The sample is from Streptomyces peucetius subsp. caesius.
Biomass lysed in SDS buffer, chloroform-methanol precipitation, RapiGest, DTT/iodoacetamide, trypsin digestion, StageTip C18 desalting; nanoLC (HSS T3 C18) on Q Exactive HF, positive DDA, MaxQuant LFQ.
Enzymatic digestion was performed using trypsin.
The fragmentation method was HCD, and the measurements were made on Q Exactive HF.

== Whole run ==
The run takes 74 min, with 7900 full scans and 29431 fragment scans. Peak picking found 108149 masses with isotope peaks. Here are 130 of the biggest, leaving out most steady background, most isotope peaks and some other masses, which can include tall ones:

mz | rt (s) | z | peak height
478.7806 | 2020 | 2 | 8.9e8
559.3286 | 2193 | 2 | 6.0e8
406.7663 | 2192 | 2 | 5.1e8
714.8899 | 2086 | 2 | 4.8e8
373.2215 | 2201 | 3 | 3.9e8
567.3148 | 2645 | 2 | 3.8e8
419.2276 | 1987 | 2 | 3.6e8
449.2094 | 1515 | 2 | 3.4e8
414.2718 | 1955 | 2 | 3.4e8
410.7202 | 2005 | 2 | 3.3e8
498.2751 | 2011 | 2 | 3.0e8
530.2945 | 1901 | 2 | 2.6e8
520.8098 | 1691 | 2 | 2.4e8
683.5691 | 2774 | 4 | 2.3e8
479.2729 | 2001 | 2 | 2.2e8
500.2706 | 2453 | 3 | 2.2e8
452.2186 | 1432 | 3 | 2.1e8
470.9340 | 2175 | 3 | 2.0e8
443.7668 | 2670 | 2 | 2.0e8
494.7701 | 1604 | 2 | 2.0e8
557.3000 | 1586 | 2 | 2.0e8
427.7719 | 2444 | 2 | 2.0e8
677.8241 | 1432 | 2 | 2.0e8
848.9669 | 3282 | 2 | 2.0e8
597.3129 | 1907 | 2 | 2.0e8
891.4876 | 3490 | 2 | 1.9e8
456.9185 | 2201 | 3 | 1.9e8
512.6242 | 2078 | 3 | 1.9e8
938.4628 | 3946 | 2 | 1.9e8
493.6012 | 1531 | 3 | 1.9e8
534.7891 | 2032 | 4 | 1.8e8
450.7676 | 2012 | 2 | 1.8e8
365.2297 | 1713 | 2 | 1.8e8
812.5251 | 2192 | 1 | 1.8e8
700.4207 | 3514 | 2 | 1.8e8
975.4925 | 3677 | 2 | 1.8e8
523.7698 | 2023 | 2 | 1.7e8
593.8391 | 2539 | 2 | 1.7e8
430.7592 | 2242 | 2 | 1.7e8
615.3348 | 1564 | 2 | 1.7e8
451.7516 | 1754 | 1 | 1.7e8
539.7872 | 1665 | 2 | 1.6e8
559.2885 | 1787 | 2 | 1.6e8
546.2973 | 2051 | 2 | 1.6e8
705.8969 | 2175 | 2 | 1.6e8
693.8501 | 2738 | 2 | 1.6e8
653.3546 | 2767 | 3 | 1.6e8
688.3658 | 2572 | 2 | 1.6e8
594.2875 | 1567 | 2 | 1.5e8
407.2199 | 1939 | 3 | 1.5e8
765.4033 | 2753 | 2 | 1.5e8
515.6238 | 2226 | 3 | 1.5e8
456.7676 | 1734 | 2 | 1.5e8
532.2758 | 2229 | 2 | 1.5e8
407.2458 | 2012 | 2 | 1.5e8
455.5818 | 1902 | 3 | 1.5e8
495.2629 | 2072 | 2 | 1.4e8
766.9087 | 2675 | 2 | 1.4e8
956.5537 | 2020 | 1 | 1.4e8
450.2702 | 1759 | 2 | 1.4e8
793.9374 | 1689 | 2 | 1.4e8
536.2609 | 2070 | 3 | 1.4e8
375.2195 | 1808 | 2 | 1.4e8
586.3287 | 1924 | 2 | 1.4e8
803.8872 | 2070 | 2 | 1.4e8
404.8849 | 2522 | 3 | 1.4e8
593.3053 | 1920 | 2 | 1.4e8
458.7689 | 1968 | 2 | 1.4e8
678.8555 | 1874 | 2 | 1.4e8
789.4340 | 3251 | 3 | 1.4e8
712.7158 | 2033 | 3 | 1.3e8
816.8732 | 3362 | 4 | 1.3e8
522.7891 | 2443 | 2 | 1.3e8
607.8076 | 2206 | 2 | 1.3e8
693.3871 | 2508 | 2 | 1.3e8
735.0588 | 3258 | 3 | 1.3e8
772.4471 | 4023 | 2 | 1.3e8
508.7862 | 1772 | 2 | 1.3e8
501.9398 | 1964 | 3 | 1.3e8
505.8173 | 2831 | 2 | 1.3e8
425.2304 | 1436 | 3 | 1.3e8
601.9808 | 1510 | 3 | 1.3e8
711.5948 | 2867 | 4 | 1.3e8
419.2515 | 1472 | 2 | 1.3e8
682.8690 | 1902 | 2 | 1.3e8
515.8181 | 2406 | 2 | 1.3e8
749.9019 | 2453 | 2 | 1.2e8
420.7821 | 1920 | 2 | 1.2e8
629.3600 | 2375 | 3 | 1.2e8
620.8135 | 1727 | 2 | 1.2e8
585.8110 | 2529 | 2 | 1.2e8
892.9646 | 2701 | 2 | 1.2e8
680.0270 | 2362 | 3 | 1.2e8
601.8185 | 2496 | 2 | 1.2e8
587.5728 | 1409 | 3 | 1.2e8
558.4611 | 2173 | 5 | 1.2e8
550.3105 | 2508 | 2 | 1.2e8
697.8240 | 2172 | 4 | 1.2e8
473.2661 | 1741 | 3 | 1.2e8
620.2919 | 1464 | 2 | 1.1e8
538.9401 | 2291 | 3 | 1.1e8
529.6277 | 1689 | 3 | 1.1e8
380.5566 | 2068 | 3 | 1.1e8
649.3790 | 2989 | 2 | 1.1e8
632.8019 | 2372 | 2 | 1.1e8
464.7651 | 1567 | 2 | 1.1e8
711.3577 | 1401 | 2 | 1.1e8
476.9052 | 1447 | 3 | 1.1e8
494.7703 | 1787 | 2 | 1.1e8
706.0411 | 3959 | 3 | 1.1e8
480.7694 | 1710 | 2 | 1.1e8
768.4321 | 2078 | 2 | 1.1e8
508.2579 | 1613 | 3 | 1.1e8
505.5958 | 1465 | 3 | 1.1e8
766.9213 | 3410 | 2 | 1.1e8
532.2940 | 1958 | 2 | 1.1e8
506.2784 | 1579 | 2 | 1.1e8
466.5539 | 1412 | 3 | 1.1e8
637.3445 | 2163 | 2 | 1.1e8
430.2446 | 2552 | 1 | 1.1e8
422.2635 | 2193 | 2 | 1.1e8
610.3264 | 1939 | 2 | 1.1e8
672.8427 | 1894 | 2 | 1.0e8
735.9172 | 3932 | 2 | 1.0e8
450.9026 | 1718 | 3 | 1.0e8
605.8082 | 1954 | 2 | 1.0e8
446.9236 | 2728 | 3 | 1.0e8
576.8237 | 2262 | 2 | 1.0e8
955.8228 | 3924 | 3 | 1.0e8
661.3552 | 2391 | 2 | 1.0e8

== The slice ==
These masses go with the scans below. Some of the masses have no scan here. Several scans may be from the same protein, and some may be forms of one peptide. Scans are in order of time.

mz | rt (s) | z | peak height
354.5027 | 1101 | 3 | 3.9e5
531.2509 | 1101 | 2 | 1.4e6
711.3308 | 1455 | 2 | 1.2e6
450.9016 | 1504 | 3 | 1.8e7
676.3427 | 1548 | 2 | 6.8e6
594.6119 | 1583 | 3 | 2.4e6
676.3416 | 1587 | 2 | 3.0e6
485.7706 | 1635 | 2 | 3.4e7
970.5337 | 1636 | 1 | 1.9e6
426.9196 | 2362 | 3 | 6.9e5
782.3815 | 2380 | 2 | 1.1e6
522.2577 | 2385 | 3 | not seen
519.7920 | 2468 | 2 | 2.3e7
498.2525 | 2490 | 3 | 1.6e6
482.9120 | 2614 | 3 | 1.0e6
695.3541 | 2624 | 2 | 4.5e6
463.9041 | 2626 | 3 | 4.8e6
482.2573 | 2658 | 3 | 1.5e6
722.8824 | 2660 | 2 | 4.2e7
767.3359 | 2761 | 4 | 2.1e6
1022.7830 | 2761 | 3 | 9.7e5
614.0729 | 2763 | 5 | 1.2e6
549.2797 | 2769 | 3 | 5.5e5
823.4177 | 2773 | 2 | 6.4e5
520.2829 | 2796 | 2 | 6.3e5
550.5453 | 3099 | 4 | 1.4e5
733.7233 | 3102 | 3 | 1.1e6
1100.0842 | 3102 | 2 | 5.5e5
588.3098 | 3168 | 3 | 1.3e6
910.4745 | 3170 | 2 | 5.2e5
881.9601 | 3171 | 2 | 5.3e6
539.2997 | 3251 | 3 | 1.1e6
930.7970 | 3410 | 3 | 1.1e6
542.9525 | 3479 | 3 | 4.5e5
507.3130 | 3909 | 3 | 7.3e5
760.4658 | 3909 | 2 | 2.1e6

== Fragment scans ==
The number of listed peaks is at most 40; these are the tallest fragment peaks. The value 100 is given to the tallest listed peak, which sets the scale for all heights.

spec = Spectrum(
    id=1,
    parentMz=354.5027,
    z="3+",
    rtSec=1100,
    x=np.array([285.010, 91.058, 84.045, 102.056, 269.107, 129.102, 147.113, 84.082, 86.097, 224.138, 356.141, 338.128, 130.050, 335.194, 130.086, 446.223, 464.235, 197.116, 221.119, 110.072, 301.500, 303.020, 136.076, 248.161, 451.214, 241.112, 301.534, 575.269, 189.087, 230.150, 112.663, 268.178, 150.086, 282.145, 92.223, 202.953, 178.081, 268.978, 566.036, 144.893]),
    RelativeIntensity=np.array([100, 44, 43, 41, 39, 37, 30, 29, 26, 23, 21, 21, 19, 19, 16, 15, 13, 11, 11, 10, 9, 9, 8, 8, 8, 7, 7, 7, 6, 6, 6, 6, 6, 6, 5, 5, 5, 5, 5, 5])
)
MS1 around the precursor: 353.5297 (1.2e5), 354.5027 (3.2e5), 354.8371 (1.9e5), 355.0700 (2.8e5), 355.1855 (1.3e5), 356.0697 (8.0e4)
Ions assigned:
y1: 147.11
y2: 248.16
y3: 335.19
y4: 464.24
b2: 269.11
b3: 356.14
y1-H2O: 129.10
y1-NH3: 130.09
y2-H2O: 230.15
y4-H2O: 446.22
y5-H2O: 575.27
b3-H2O: 338.13
b4-H2O: 451.21
a2: 241.11
imm. E-H2O: 84.05
imm. K-NH3: 84.08
imm. L/I: 86.10
imm. E: 102.06
imm. H: 110.07
Likeliest peptide: MHSLEESTK
Match confidence: 0.99

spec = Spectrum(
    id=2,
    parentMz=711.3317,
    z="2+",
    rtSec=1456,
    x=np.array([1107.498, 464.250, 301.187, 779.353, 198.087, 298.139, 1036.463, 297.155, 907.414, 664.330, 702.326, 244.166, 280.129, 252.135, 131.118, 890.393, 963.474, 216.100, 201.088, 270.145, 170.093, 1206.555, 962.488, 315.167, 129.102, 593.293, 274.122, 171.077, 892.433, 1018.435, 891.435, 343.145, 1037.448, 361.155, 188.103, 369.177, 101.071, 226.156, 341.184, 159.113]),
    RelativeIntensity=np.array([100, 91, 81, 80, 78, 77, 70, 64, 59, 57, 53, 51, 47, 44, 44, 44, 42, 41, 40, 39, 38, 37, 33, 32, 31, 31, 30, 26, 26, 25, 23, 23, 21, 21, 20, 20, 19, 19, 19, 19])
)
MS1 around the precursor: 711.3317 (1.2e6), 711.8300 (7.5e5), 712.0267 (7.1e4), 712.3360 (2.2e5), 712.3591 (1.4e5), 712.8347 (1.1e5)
Ions assigned:
y2: 244.17
y3: 301.19
y4: 464.25
y5: 593.29
y6: 664.33
y7: 779.35
y8: 907.41
y9: 1036.46
y10: 1107.50
y11: 1206.56
b2: 216.10
b3: 315.17
y1-H2O: 129.10
y2-H2O: 226.16
y8-NH3: 890.39
y9-H2O: 1018.44
b2-H2O: 198.09
b3-H2O: 297.16
b3-NH3: 298.14
b4-NH3: 369.18
a1: 101.07
a2: 188.10
precursor-H2O²⁺: 702.33
int(AE): 201.09
Likeliest peptide: QSVAEQDAEYGPK
Match confidence: 0.99

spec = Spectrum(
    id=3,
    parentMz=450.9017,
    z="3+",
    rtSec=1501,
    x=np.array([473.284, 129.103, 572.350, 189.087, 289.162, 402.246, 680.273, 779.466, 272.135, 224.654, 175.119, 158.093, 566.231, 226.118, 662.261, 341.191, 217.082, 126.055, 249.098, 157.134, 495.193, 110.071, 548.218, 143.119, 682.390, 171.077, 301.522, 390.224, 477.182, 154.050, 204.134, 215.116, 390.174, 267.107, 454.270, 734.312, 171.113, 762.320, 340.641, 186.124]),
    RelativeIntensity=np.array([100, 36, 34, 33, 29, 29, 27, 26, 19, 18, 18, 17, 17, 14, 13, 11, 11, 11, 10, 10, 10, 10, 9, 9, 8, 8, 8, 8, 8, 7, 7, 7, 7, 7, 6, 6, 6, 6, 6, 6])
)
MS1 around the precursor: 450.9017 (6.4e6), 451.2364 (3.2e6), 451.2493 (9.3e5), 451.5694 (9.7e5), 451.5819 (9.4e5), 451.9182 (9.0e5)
Ions assigned:
y1: 175.12
y3: 289.16
y4: 402.25
y5: 473.28
y6: 572.35
b2: 267.11
b4: 495.19
b5: 566.23
b6: 680.27
b6²⁺: 340.64
b7²⁺: 390.17
y1-NH3: 158.09
y2-NH3: 215.12
y3-NH3: 272.14
b2-H2O: 249.10
b4-H2O: 477.18
b5-H2O: 548.22
b6-H2O: 662.26
b7-NH3: 762.32
int(VA-CO): 143.12
int(VA): 171.11
imm. H: 110.07
Likeliest peptide: EHNNANVVAIGGR
Match confidence: 0.99

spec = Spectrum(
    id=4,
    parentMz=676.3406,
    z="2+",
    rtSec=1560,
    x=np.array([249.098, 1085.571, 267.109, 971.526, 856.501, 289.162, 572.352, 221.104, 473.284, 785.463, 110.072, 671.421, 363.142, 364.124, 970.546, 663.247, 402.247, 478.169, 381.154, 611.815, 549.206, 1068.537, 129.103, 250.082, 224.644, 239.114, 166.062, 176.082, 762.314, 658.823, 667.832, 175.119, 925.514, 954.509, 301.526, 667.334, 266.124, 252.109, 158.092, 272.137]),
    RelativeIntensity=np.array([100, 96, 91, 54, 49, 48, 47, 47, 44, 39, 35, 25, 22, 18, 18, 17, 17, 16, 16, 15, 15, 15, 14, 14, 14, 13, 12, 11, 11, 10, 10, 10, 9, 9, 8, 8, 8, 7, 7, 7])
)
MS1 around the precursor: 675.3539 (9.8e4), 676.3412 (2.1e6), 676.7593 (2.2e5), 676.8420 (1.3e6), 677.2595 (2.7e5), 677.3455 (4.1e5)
Compared with scan 3, this peptide measures about 0.98 Da heavier. The peaks in common include that scan's b2, y1, y3, y4, y5 and y6.
Ions assigned:
y1: 175.12
y3: 289.16
y4: 402.25
y5: 473.28
y6: 572.35
y7: 671.42
y8: 785.46
y9: 856.50
y10: 971.53
y11: 1085.57
y12²⁺: 611.82
b2: 267.11
b3: 381.15
y1-NH3: 158.09
y3-NH3: 272.14
y10-NH3: 954.51
y11-NH3: 1068.54
b2-H2O: 249.10
b3-H2O: 363.14
b3-NH3: 364.12
b4-H2O: 478.17
b5-H2O: 549.21
b6-H2O: 663.25
b7-H2O: 762.31
a2: 239.11
precursor-H2O²⁺: 667.33
precursor-NH3²⁺: 667.83
int(HN): 252.11
imm. H: 110.07
Likeliest peptide: EHNN[Deamidated]ANVVAIGGR
Match confidence: 0.99

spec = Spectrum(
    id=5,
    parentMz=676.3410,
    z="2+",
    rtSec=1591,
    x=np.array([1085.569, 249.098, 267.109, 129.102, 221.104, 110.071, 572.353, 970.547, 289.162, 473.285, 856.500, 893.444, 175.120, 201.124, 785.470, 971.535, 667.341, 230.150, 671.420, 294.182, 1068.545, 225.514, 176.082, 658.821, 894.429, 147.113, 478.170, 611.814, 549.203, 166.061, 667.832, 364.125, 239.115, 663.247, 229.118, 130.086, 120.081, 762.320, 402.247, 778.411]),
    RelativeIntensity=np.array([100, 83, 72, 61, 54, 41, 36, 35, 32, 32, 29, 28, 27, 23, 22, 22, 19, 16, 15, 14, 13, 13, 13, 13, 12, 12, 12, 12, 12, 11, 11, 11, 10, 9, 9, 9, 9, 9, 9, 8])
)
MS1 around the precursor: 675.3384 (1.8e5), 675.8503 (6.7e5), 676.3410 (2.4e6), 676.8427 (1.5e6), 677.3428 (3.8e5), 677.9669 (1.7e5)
The same precursor as scan 4. A modification may sit on another residue here, which would move the fragments between the two sites. Shared peaks include that scan's y4, y5, y6, y7, y8, y9, y11 and y12²⁺.
Ions assigned:
y1: 175.12
y3: 289.16
y4: 402.25
y5: 473.29
y6: 572.35
y7: 671.42
y8: 785.47
y9: 856.50
y10: 970.55
y11: 1085.57
y12²⁺: 611.81
b2: 267.11
y11-NH3: 1068.55
b2-H2O: 249.10
b3-H2O: 364.13
b4-H2O: 478.17
b5-H2O: 549.20
b6-H2O: 663.25
b7-H2O: 762.32
a2: 239.12
precursor-H2O²⁺: 667.34
precursor-NH3²⁺: 667.83
imm. H: 110.07
Likeliest peptide: EHN[Deamidated]NANVVAIGGR
Match confidence: 0.80
Alternative assignments: EHNN[Deamidated]ANVVAIGGR, probability 0.20

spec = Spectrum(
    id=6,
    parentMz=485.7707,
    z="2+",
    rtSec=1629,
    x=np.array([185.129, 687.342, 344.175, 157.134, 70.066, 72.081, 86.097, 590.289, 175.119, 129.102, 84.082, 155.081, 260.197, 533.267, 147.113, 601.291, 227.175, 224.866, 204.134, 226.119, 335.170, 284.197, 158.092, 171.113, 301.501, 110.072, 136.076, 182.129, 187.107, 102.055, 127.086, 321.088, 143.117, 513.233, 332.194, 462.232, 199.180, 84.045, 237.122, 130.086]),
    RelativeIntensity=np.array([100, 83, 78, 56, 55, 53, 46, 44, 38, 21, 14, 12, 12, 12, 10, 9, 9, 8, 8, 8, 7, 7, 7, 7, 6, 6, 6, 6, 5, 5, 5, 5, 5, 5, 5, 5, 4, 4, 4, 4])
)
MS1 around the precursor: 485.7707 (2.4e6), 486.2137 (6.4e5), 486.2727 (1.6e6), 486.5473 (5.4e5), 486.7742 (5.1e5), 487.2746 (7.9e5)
Ions assigned:
y1: 175.12
y4: 462.23
y5: 533.27
y6: 590.29
y7: 687.34
y7²⁺: 344.18
b2: 185.13
b3: 284.20
y1-NH3: 158.09
y7-H2O²⁺: 335.17
a2: 157.13
int(PG-CO): 127.09
int(PG): 155.08
int(PGA): 226.12
int(PGATAD): 513.23
imm. P: 70.07
imm. V: 72.08
imm. L/I: 86.10
Likeliest peptide: ALVPGATADR
Match confidence: 0.99

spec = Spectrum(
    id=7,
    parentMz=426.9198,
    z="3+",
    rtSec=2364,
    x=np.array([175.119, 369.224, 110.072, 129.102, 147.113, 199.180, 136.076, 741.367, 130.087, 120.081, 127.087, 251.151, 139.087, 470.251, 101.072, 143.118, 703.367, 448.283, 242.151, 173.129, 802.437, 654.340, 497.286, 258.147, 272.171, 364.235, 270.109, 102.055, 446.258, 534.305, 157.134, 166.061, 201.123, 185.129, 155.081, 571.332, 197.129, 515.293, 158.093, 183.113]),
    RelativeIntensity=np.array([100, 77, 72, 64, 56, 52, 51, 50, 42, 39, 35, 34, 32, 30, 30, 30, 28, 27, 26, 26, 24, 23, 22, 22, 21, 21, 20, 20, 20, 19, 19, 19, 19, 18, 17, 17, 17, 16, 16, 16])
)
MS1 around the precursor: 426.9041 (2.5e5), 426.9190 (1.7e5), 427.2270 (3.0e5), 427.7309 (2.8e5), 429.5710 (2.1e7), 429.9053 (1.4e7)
Ions assigned:
y1: 147.11
y7: 703.37
y8: 802.44
y9²⁺: 470.25
y1-H2O: 129.10
y1-NH3: 130.09
y2-H2O: 258.15
a2: 199.18
int(VAA): 242.15
int(LLH): 364.24
imm. E: 102.06
imm. H: 110.07
Likeliest peptide: LLLHVAADVAEK
Match confidence: 0.45
Alternative assignments: LLIHVAADVAEK, probability 0.45

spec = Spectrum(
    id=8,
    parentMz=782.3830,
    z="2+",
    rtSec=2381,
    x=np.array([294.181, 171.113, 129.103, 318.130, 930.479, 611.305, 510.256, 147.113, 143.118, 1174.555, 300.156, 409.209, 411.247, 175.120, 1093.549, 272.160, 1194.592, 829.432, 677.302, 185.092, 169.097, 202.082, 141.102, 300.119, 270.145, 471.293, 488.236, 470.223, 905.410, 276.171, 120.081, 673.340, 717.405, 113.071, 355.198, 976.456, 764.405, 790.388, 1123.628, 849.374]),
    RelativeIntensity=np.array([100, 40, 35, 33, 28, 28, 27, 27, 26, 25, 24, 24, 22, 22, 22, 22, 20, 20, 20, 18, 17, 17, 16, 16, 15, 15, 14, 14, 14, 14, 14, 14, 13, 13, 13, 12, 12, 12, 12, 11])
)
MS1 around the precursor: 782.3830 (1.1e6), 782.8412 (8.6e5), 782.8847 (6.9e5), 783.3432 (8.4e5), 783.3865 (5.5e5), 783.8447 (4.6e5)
Ions assigned:
y1: 175.12
y3: 411.25
y5: 673.34
y7: 829.43
y8: 930.48
y9: 1093.55
y10: 1194.59
b2: 202.08
int(PAT): 270.15
imm. F: 120.08
Likeliest peptide: SNPATYTGVFDHVR
Match confidence: 0.99
Apparently also in the isolation window: GMDSPTADIANMGER, charge 2, m/z 782.84; its peaks: y6 677.30, y7 790.39, y8 905.41, y9 976.46, y11 1174.56

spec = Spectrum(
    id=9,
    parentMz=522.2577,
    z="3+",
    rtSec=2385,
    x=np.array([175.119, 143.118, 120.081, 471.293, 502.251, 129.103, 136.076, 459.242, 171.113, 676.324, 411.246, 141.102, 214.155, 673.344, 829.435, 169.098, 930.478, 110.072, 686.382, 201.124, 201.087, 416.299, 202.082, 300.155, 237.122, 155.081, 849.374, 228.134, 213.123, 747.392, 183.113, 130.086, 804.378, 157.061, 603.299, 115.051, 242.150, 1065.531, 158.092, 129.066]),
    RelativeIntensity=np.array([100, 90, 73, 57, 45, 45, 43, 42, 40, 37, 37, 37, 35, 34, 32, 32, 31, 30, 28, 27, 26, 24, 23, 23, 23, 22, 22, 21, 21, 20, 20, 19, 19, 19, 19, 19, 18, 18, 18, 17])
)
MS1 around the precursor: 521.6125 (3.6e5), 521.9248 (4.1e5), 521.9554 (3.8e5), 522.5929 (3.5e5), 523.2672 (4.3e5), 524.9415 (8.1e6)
Ions assigned:
y1: 175.12
y3: 411.25
y5: 673.34
y7: 829.44
y8: 930.48
b2: 202.08
y1-NH3: 158.09
imm. H: 110.07
imm. F: 120.08
imm. Y: 136.08
Likeliest peptide: SNPATYTGVFDHVR selected as M+1
Match confidence: 0.85
Alternative assignments: anything else, probability 0.15

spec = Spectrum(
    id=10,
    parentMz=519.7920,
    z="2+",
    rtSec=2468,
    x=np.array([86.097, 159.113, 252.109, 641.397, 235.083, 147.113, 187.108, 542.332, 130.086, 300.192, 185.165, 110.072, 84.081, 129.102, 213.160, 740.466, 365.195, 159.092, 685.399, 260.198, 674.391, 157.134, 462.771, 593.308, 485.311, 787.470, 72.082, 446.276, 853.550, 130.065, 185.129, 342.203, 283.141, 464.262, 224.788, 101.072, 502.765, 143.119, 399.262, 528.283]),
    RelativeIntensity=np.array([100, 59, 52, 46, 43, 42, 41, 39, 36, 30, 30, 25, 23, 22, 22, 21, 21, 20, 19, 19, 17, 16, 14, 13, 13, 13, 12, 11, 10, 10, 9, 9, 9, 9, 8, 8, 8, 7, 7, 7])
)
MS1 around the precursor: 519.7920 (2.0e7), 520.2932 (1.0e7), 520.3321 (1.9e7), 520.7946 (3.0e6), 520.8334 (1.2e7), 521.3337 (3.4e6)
Ions assigned:
y1: 147.11
y2: 260.20
y3: 446.28
y5: 674.39
y6: 787.47
y7²⁺: 462.77
b2: 252.11
b3: 365.20
b4: 464.26
b5: 593.31
y1-H2O: 129.10
y1-NH3: 130.09
b2-NH3: 235.08
int(LV-CO): 185.17
int(LV): 213.16
int(LVE): 342.20
int(LVEW): 528.28
imm. V: 72.08
imm. K-NH3: 84.08
imm. L/I: 86.10
imm. H: 110.07
imm. W: 159.09
Likeliest peptide: NHLVEWLK
Match confidence: 0.99
Apparently also in the isolation window: SVIVVGPQLK, charge 2, m/z 520.33; its peaks: b2 187.11, b3 300.19, b4 399.26, y4 485.31, y5 542.33, y6 641.40, y7 740.47, y8 853.55

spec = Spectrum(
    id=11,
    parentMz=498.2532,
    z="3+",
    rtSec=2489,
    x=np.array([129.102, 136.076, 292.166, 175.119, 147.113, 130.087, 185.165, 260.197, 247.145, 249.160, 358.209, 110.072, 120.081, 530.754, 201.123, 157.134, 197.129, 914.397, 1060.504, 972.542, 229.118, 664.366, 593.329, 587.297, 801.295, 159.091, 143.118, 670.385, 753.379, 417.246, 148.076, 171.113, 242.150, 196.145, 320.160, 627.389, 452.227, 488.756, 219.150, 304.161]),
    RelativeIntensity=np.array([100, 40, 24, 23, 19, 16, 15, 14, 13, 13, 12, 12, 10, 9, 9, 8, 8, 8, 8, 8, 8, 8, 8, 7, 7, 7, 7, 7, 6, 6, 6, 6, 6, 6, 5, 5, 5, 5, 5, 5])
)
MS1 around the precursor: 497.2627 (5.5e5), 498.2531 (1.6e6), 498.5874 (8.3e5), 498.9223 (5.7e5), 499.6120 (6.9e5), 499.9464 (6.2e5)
Ions assigned:
y1: 147.11
y2: 260.20
y5: 593.33
y6: 664.37
y10: 1060.50
y10²⁺: 530.75
y11²⁺: 587.30
b2: 320.16
y1-NH3: 130.09
a1: 129.10
a2: 292.17
int(LG-CO): 143.12
int(LG): 171.11
imm. H: 110.07
imm. F: 120.08
imm. Y: 136.08
Likeliest peptide: [Carbamidomethyl]-VYLGSDHAGFELK
Match confidence: 0.70
Alternative assignments: anything else, probability 0.30

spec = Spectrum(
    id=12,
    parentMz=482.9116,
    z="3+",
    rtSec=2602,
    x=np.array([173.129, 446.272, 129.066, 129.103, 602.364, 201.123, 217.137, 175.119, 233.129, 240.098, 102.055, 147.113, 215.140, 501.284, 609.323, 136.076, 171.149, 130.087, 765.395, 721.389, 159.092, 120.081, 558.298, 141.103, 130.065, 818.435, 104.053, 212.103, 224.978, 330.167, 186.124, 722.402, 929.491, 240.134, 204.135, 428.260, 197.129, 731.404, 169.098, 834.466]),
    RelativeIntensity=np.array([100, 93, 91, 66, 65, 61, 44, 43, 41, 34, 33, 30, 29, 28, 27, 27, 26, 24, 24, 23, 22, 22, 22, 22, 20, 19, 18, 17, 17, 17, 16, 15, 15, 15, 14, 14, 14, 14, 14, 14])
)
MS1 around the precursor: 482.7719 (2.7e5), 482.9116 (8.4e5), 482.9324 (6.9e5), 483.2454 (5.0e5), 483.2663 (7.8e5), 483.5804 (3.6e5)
Ions assigned:
y1: 147.11
y4: 501.28
y7: 929.49
y1-H2O: 129.10
y1-NH3: 130.09
y2-NH3: 201.12
b2-H2O: 240.10
a1: 102.06
imm. Y: 136.08
imm. W: 159.09
Likeliest peptide: EQPYGK[Carbamidomethyl]WPWAK
Match confidence: 0.35
Alternative assignments: anything else, probability 0.65

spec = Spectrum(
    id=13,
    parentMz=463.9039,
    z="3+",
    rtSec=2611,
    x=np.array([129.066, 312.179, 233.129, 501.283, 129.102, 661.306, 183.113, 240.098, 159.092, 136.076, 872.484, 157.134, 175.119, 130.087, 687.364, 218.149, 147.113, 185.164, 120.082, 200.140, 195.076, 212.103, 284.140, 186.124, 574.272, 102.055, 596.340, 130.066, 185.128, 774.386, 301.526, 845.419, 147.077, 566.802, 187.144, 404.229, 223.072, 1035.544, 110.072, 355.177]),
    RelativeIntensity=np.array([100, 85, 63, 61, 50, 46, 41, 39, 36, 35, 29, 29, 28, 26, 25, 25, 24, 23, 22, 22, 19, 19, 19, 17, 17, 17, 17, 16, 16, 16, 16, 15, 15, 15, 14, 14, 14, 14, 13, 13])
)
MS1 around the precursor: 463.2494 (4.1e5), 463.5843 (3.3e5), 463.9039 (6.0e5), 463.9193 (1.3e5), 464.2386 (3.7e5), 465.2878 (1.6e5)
Ions assigned:
y1: 147.11
y2: 218.15
y3: 404.23
y4: 501.28
y5: 687.36
y7: 872.48
y8: 1035.54
y9²⁺: 566.80
y1-H2O: 129.10
y1-NH3: 130.09
y2-H2O: 200.14
b2-H2O: 240.10
a1: 102.06
int(PWA): 355.18
imm. Y: 136.08
imm. W: 159.09
Likeliest peptide: EQPYGKWPWAK
Match confidence: 0.99

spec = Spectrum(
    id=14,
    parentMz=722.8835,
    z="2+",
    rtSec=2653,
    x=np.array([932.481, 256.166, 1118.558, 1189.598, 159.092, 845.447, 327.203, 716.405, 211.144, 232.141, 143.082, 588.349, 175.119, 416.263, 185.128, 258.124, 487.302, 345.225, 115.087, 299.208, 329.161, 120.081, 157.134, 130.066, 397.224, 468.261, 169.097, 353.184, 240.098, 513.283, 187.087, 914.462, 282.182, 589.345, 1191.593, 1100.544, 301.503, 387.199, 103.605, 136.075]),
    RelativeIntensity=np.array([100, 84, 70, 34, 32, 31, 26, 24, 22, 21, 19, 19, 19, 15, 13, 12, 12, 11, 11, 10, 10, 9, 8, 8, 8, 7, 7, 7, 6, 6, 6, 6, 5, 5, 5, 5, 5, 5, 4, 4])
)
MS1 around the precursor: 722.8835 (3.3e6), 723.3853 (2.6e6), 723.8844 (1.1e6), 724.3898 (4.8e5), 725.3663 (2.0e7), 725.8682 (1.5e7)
Ions assigned:
y1: 175.12
y2: 232.14
y3: 345.23
y4: 416.26
y5: 487.30
y6: 588.35
y7: 716.41
y8: 845.45
y9: 932.48
y10: 1118.56
y11: 1189.60
b2: 143.08
b3: 256.17
b4: 327.20
b5: 513.28
b11: 1100.54
y9-H2O: 914.46
a2: 115.09
a4: 299.21
int(AL-CO): 157.13
int(AL): 185.13
int(AW): 258.12
imm. W: 159.09
Likeliest peptide: AALAWSEQTAALGR
Match confidence: 0.99

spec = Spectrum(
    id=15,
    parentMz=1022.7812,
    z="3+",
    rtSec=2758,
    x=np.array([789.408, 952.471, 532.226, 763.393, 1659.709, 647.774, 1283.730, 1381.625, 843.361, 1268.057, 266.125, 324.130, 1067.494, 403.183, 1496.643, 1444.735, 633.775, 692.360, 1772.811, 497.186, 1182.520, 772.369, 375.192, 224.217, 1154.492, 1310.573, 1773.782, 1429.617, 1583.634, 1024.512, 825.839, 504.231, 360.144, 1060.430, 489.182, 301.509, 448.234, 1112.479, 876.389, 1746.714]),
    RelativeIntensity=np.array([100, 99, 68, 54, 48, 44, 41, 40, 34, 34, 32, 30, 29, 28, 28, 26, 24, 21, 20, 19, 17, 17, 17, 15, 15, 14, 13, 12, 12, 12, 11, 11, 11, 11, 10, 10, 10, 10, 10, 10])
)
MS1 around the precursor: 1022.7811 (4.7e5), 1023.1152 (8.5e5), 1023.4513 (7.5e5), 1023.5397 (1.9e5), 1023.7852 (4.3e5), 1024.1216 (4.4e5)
Ions assigned:
y3: 448.23
y5: 692.36
y6: 789.41
y7: 952.47
y8: 1067.49
y9: 1182.52
y10: 1310.57
y11: 1381.63
y12: 1496.64
y13: 1659.71
y14: 1772.81
y18²⁺: 1112.48
y21²⁺: 1268.06
y24²⁺: 1429.62
b3: 266.13
b4: 403.18
b5: 532.23
b10: 1060.43
b12²⁺: 647.77
y6-NH3: 772.37
a4: 375.19
a5: 504.23
int(GHE): 324.13
Likeliest peptide: AHGHEPVDC[Carbamidomethyl]GPHIYDAQDDYPPFC[Carbamidomethyl]LR
Match confidence: 0.99

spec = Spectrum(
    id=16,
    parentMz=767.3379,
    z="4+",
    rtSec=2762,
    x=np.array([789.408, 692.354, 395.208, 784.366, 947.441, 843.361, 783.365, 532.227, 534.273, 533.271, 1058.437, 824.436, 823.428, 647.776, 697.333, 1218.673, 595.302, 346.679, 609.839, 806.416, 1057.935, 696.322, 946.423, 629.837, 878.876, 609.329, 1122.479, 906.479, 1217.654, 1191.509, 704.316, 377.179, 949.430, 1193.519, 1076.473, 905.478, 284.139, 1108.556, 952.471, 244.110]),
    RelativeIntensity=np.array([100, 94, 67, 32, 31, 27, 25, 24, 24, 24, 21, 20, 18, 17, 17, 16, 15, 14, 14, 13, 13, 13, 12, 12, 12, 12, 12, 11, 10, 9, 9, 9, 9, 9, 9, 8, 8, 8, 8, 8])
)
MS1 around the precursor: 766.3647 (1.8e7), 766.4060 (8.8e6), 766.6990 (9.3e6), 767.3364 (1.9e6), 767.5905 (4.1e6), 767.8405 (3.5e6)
The same neutral mass as scan 15, in a different charge state and at about the same time. Recurring here: that scan's b5, b12²⁺, y5, y6 and y7.
Ions assigned:
y4: 595.30
y5: 692.35
y5²⁺: 346.68
y6: 789.41
y6²⁺: 395.21
y7: 952.47
b5: 532.23
b12²⁺: 647.78
b13²⁺: 704.32
b16²⁺: 878.88
b19²⁺: 1057.94
y15-H2O²⁺: 946.42
int(PHIYDA): 697.33
b19²⁺ iso1: 1058.44
Likeliest peptide: AHGHEPVDC[Carbamidomethyl]GPHIYDAQDDYPPFC[Carbamidomethyl]LR
Match confidence: 0.90

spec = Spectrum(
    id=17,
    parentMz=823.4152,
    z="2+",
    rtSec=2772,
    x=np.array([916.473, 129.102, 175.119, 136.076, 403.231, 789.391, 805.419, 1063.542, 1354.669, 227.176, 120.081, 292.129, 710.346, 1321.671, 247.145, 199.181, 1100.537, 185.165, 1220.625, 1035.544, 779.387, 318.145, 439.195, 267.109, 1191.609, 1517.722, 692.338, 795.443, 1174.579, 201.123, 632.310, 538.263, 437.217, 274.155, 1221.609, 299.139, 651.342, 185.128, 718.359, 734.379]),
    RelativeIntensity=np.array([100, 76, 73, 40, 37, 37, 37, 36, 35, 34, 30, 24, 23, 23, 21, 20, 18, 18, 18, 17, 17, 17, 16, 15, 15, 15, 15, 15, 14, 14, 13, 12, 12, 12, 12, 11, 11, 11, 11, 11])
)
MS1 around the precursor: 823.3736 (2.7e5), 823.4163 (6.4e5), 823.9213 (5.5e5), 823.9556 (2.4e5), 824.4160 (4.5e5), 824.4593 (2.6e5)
Ions assigned:
y1: 175.12
y3: 403.23
y8: 916.47
y9: 1063.54
y10: 1191.61
y11: 1354.67
y12: 1517.72
y10-NH3: 1174.58
b2-H2O: 274.16
b3-H2O: 437.22
int(YQ): 292.13
imm. F: 120.08
imm. Y: 136.08
Likeliest peptide: KYYQFPSTLDIDR
Match confidence: 0.99

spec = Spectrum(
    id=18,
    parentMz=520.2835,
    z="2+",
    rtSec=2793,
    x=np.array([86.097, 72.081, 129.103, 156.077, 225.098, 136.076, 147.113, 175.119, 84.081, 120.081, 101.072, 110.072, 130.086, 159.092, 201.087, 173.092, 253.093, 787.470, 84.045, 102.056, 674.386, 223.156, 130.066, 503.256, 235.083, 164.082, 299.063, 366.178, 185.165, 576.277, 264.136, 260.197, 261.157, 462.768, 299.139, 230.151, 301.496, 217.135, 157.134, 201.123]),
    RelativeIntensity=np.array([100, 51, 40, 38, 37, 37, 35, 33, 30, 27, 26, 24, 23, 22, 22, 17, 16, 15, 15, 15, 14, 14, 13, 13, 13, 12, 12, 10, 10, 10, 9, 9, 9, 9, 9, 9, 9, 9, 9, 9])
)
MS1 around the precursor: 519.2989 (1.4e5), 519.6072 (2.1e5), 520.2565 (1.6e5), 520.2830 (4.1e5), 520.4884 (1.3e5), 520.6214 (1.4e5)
Against scan 10, this peptide measures about 0.98 Da heavier. Shared peaks include that scan's y1, y2, y5, y6 and y7²⁺. Shifted by that mass: that scan's b2 to 253.09, b3 to 366.18.
Ions assigned:
y1: 147.11
y2: 260.20
y5: 674.39
y6: 787.47
y7²⁺: 462.77
b2: 253.09
b3: 366.18
y1-H2O: 129.10
y1-NH3: 130.09
b2-H2O: 235.08
b5-H2O: 576.28
a2: 225.10
imm. V: 72.08
imm. E-H2O: 84.05
imm. K-NH3: 84.08
imm. L/I: 86.10
imm. E: 102.06
imm. H: 110.07
imm. W: 159.09
Likeliest peptide: N[Deamidated]HLVEWLK
Match confidence: 0.99

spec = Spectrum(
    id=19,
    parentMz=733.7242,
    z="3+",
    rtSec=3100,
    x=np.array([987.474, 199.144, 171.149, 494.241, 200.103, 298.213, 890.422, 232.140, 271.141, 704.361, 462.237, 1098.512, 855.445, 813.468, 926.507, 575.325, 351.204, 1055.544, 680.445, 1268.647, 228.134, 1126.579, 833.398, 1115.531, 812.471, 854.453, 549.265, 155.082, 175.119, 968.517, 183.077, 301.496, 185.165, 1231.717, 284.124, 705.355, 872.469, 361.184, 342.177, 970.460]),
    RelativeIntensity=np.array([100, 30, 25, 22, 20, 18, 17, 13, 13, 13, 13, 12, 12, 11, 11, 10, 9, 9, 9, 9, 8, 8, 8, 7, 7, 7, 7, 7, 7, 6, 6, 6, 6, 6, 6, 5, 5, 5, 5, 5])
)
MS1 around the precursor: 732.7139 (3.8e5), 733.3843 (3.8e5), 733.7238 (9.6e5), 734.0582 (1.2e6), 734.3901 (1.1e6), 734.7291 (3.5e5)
Ions assigned:
y1: 175.12
y2: 232.14
y3: 361.18
y4: 462.24
y6: 704.36
y7: 833.40
y8: 890.42
y9: 987.47
y9²⁺: 494.24
y10: 1115.53
b2: 199.14
b3: 298.21
b9: 872.47
y10-NH3: 1098.51
y10-H2O²⁺: 549.27
b9-H2O: 854.45
a2: 171.15
int(PG): 155.08
int(VQ): 228.13
int(PGE): 284.12
Likeliest peptide: VVVLSTGSELVQPGEELTEGR
Match confidence: 0.99

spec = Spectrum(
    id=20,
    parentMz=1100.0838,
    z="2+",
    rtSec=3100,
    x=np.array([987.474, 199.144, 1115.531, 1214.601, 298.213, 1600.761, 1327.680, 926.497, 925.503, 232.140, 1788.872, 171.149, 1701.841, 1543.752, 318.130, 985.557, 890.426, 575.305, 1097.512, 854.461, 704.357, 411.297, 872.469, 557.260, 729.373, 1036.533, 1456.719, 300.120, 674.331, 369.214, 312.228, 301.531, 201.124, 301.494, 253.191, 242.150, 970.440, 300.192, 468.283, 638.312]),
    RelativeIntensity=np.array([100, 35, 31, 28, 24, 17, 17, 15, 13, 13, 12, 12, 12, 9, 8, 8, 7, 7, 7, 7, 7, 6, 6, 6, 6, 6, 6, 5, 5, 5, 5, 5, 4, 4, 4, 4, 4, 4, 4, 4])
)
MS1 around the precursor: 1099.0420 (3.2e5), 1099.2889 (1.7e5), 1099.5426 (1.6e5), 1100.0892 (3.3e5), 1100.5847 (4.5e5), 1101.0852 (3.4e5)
Same neutral mass as scan 19, in a different charge state and at about the same time. Shared peaks include scan 19's b2, b3, b9, y2, y6, y8, y9 and y10.
Ions assigned:
y2: 232.14
y6: 704.36
y8: 890.43
y9: 987.47
y10: 1115.53
y11: 1214.60
y12: 1327.68
y13: 1456.72
y14: 1543.75
y15: 1600.76
y16: 1701.84
y17: 1788.87
b2: 199.14
b3: 298.21
b4: 411.30
b9: 872.47
b10: 985.56
y9-NH3: 970.44
y10-H2O: 1097.51
b9-H2O: 854.46
a2: 171.15
int(LS): 201.12
int(VLS): 300.19
int(VVL): 312.23
Likeliest peptide: VVVLSTGSELVQPGEELTEGR
Match confidence: 0.99

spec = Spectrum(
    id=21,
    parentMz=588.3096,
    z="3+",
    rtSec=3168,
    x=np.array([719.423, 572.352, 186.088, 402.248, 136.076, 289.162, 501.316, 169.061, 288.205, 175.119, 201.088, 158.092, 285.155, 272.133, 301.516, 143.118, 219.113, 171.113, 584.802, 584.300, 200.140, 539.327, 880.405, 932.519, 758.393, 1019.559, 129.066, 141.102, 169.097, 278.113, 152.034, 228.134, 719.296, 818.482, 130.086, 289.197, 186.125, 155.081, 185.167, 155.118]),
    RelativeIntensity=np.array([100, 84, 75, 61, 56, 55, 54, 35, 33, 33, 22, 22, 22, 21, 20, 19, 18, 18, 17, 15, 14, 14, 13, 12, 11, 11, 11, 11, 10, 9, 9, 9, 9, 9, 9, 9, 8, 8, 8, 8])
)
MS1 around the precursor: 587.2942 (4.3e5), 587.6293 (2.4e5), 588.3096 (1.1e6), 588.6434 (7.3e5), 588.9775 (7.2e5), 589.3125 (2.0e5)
Ions assigned:
y1: 175.12
y3: 289.16
y4: 402.25
y5: 501.32
y6: 572.35
y7: 719.42
y8: 818.48
y9: 932.52
y10: 1019.56
b2: 186.09
b3: 285.16
y3-NH3: 272.13
b2-NH3: 169.06
a2: 158.09
int(VA-CO): 143.12
int(VA): 171.11
int(QV-CO): 200.14
int(AE): 201.09
int(FA): 219.11
int(QV): 228.13
Likeliest peptide: GQVAEASTSNVFAVIGGR
Match confidence: 0.99

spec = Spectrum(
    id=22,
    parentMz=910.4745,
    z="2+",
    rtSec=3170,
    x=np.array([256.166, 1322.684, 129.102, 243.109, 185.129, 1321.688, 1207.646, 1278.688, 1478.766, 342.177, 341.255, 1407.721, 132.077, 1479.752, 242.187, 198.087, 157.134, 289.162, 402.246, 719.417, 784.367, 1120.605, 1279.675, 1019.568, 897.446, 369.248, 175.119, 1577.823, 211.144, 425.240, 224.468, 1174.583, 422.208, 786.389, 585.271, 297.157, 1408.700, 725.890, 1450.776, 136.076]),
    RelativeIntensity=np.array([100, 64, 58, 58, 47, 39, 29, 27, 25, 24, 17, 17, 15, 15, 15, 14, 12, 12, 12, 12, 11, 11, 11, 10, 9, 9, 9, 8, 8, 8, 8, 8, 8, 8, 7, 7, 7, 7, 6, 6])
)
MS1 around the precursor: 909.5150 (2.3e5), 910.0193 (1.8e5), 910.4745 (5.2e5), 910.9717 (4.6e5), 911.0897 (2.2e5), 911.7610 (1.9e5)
Against scan 21, the neutral mass is about 57.03 Da heavier. Recurring here: that scan's y1, y3, y4, y7 and y10. Shifted by that mass: scan 21's b2 to 243.11, b3 to 342.18.
Ions assigned:
y1: 175.12
y3: 289.16
y4: 402.25
y7: 719.42
y10: 1019.57
y11: 1120.61
y12: 1207.65
y13: 1278.69
y14: 1407.72
y15: 1478.77
y16: 1577.82
b2: 243.11
b3: 342.18
Likeliest peptide: [Carbamidomethyl]-GQVAEASTSNVFAVIGGR
Match confidence: 0.65
Alternative assignments: anything else, probability 0.35

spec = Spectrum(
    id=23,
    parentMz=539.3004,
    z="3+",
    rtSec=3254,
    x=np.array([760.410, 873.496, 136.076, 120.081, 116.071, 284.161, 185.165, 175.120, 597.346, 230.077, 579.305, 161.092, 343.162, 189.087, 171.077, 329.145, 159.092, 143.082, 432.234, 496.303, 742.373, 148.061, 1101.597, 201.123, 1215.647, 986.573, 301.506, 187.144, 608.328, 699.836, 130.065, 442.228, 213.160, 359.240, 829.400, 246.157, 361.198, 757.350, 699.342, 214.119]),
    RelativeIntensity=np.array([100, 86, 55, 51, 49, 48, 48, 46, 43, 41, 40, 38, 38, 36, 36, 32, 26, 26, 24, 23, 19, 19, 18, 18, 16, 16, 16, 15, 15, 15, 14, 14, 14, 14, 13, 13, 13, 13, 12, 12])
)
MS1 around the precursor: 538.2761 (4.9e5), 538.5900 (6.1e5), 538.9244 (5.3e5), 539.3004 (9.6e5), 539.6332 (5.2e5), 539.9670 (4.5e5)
Ions assigned:
y1: 175.12
y2: 246.16
y3: 359.24
y4: 496.30
y5: 597.35
y6: 760.41
y7: 873.50
y8: 986.57
y9: 1101.60
y10: 1215.65
y10²⁺: 608.33
b2: 189.09
b2-H2O: 171.08
b3-H2O: 284.16
a2: 161.09
int(LV-CO): 185.17
int(LV): 213.16
int(VN): 214.12
int(ND): 230.08
int(VND): 329.15
int(NDI): 343.16
int(LVND): 442.23
imm. Y: 136.08
Likeliest peptide: STLVNDILYTHLAR
Match confidence: 0.99
Apparently also in the isolation window: TDERWPSYFAWR, charge 3, m/z 538.59; its peaks: y2 361.20, y3 432.23, y4 579.31, y5 742.37, y6 829.40

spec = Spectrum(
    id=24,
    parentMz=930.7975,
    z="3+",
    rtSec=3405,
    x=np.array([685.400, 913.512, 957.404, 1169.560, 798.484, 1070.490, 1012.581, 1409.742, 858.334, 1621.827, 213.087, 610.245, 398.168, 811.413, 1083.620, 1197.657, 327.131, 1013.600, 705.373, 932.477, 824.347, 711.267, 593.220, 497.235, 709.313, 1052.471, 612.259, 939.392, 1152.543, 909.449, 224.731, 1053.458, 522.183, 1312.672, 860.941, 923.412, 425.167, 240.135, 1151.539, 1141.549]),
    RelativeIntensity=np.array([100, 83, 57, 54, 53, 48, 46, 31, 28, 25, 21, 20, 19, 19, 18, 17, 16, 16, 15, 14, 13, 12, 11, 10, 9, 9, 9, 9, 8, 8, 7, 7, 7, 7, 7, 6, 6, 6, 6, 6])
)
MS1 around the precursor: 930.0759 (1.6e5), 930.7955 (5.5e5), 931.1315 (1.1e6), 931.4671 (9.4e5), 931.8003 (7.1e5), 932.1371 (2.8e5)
Ions assigned:
y7: 685.40
y8: 798.48
y9: 913.51
y10: 1012.58
y11: 1083.62
y12: 1197.66
y13: 1312.67
y14: 1409.74
y14²⁺: 705.37
y16: 1621.83
y16²⁺: 811.41
y17²⁺: 860.94
b7: 711.27
b8: 858.33
b9: 957.40
b10: 1070.49
b11: 1169.56
b9-H2O: 939.39
b10-H2O: 1052.47
b10-NH3: 1053.46
b11-H2O: 1151.54
b11-NH3: 1152.54
int(PD): 213.09
int(PAA): 240.14
int(PDN): 327.13
int(PDNA): 398.17
int(PDPD): 425.17
int(PDNAV): 497.24
int(PDPDNA): 610.25
int(PDNAVD): 612.26
Likeliest peptide: GHGTENDFVIVPDPDNAVDLPAATVAR
Match confidence: 0.99

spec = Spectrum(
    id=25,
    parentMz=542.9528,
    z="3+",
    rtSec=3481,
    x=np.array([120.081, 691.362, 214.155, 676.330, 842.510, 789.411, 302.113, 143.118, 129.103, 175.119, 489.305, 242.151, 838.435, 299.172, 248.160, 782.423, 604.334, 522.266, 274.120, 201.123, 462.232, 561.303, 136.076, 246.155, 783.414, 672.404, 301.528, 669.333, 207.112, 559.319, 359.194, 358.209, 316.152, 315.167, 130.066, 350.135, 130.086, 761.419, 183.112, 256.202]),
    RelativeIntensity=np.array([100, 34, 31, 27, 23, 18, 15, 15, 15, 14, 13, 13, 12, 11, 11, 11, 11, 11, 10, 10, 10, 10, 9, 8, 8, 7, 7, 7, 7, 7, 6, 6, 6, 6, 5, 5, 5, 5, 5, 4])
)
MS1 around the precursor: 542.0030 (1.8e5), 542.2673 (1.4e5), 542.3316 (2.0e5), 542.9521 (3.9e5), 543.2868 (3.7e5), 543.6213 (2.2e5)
Ions assigned:
y2: 248.16
y4: 489.31
y5: 604.33
y6: 691.36
y7: 838.44
b3: 315.17
b4: 462.23
b5: 561.30
b6: 676.33
b7: 789.41
y1-H2O: 129.10
y1-NH3: 130.09
y3-H2O: 358.21
y3-NH3: 359.19
a7: 761.42
int(LQ-CO): 214.16
int(LQ): 242.15
int(SDL): 316.15
int(FSD): 350.14
imm. F: 120.08
Likeliest peptide: KGEFVDLFSDLQTK
Match confidence: 0.99

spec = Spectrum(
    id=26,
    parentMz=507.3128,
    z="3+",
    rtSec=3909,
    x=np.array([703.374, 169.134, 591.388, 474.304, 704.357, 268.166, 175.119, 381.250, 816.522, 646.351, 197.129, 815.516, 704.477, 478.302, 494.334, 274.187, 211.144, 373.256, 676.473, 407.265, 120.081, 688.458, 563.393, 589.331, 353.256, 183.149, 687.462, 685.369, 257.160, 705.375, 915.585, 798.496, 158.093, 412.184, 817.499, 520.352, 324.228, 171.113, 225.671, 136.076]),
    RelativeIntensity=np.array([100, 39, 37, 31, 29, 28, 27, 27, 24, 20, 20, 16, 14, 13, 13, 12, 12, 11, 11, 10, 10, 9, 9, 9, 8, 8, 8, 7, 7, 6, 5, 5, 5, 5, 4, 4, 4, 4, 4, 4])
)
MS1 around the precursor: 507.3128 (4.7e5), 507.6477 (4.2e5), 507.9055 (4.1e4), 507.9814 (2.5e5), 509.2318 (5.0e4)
Ions assigned:
y1: 175.12
y2: 274.19
y3: 373.26
y4: 474.30
y5: 589.33
y6: 646.35
y7: 703.37
b2: 211.14
b3: 324.23
b5: 520.35
b6: 591.39
b7: 704.48
y1-NH3: 158.09
y2-NH3: 257.16
y7-H2O: 685.37
a2: 183.15
a6: 563.39
a7: 676.47
int(PV-CO): 169.13
int(VA): 171.11
int(PV): 197.13
int(PVA): 268.17
int(LPVA): 381.25
int(PLPV): 407.27
int(PLPVA): 478.30
int(PVALI): 494.33
Likeliest peptide: LPLPVALIGGDTVVR
Match confidence: 0.99

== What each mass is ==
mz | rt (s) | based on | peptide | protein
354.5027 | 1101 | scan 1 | MHSLEESTK | Ribose-5-phosphate isomerase B (A0ABY6I576)
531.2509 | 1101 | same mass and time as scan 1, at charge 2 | MHSLEESTK | Ribose-5-phosphate isomerase B (A0ABY6I576)
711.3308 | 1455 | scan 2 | QSVAEQDAEYGPK | -
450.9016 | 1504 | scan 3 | EHNNANVVAIGGR | Ribose-5-phosphate isomerase B (A0ABY6I576)
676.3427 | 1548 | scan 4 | EHNN[Deamidated]ANVVAIGGR | Ribose-5-phosphate isomerase B (A0ABY6I576)
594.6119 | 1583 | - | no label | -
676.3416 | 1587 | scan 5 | EHN[Deamidated]NANVVAIGGR (site uncertain) | Ribose-5-phosphate isomerase B (A0ABY6I576)
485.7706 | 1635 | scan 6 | ALVPGATADR | -
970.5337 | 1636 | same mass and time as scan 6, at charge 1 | ALVPGATADR | -
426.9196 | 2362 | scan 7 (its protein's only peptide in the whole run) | LLLHVAADVAEK (I or L uncertain) | ureA (rests on one peptide)
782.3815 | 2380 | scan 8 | SNPATYTGVFDHVR | uvrA
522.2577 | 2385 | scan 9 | SNPATYTGVFDHVR selected as M+1 | uvrA
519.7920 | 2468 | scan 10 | NHLVEWLK | Ribose-5-phosphate isomerase B (A0ABY6I576)
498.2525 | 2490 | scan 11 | [Carbamidomethyl]-VYLGSDHAGFELK (uncertain) | Ribose-5-phosphate isomerase B (A0ABY6I576), if the peptide is right
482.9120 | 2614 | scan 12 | EQPYGK[Carbamidomethyl]WPWAK (only a guess) | -
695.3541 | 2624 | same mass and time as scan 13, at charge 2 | EQPYGKWPWAK | -
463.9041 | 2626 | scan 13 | EQPYGKWPWAK | -
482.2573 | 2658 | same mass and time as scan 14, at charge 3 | AALAWSEQTAALGR | Ribose-5-phosphate isomerase B (A0ABY6I576)
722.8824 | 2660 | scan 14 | AALAWSEQTAALGR | Ribose-5-phosphate isomerase B (A0ABY6I576)
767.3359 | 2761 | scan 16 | AHGHEPVDC[Carbamidomethyl]GPHIYDAQDDYPPFC[Carbamidomethyl]LR | Ribose-5-phosphate isomerase B (A0ABY6I576)
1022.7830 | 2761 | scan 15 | AHGHEPVDC[Carbamidomethyl]GPHIYDAQDDYPPFC[Carbamidomethyl]LR | Ribose-5-phosphate isomerase B (A0ABY6I576)
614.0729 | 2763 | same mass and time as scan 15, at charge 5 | AHGHEPVDC[Carbamidomethyl]GPHIYDAQDDYPPFC[Carbamidomethyl]LR | Ribose-5-phosphate isomerase B (A0ABY6I576)
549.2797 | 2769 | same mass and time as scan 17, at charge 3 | KYYQFPSTLDIDR | -
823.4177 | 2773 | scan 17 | KYYQFPSTLDIDR | -
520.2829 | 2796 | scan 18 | N[Deamidated]HLVEWLK | Ribose-5-phosphate isomerase B (A0ABY6I576)
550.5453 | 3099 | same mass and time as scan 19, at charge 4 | VVVLSTGSELVQPGEELTEGR | -
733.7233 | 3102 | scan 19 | VVVLSTGSELVQPGEELTEGR | -
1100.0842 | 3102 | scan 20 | VVVLSTGSELVQPGEELTEGR | -
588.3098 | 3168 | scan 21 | GQVAEASTSNVFAVIGGR | -
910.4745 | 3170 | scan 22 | [Carbamidomethyl]-GQVAEASTSNVFAVIGGR (uncertain) | -
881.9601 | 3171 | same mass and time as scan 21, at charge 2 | GQVAEASTSNVFAVIGGR | -
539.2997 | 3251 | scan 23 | STLVNDILYTHLAR | uvrA
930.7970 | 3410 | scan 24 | GHGTENDFVIVPDPDNAVDLPAATVAR | -
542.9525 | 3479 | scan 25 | KGEFVDLFSDLQTK | uvrA
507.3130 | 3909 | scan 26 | LPLPVALIGGDTVVR | -
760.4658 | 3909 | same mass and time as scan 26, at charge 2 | LPLPVALIGGDTVVR | -

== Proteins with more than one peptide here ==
- Scans 1, 3, 4, 5, 10, 14, 15, 16 and 18: 5 peptides of Ribose-5-phosphate isomerase B (OGH68_11975, A0ABY6I576). These scans cover residues 16-49 and 84-119 of its 162 residues. Scan 11 may belong here too.
- Scans 8, 9, 23 and 25: 3 peptides of UvrABC system protein A (uvrA, A0ABY6I6B4). These scans cover residues 160-173, 653-666 and 704-717 of its 991 residues.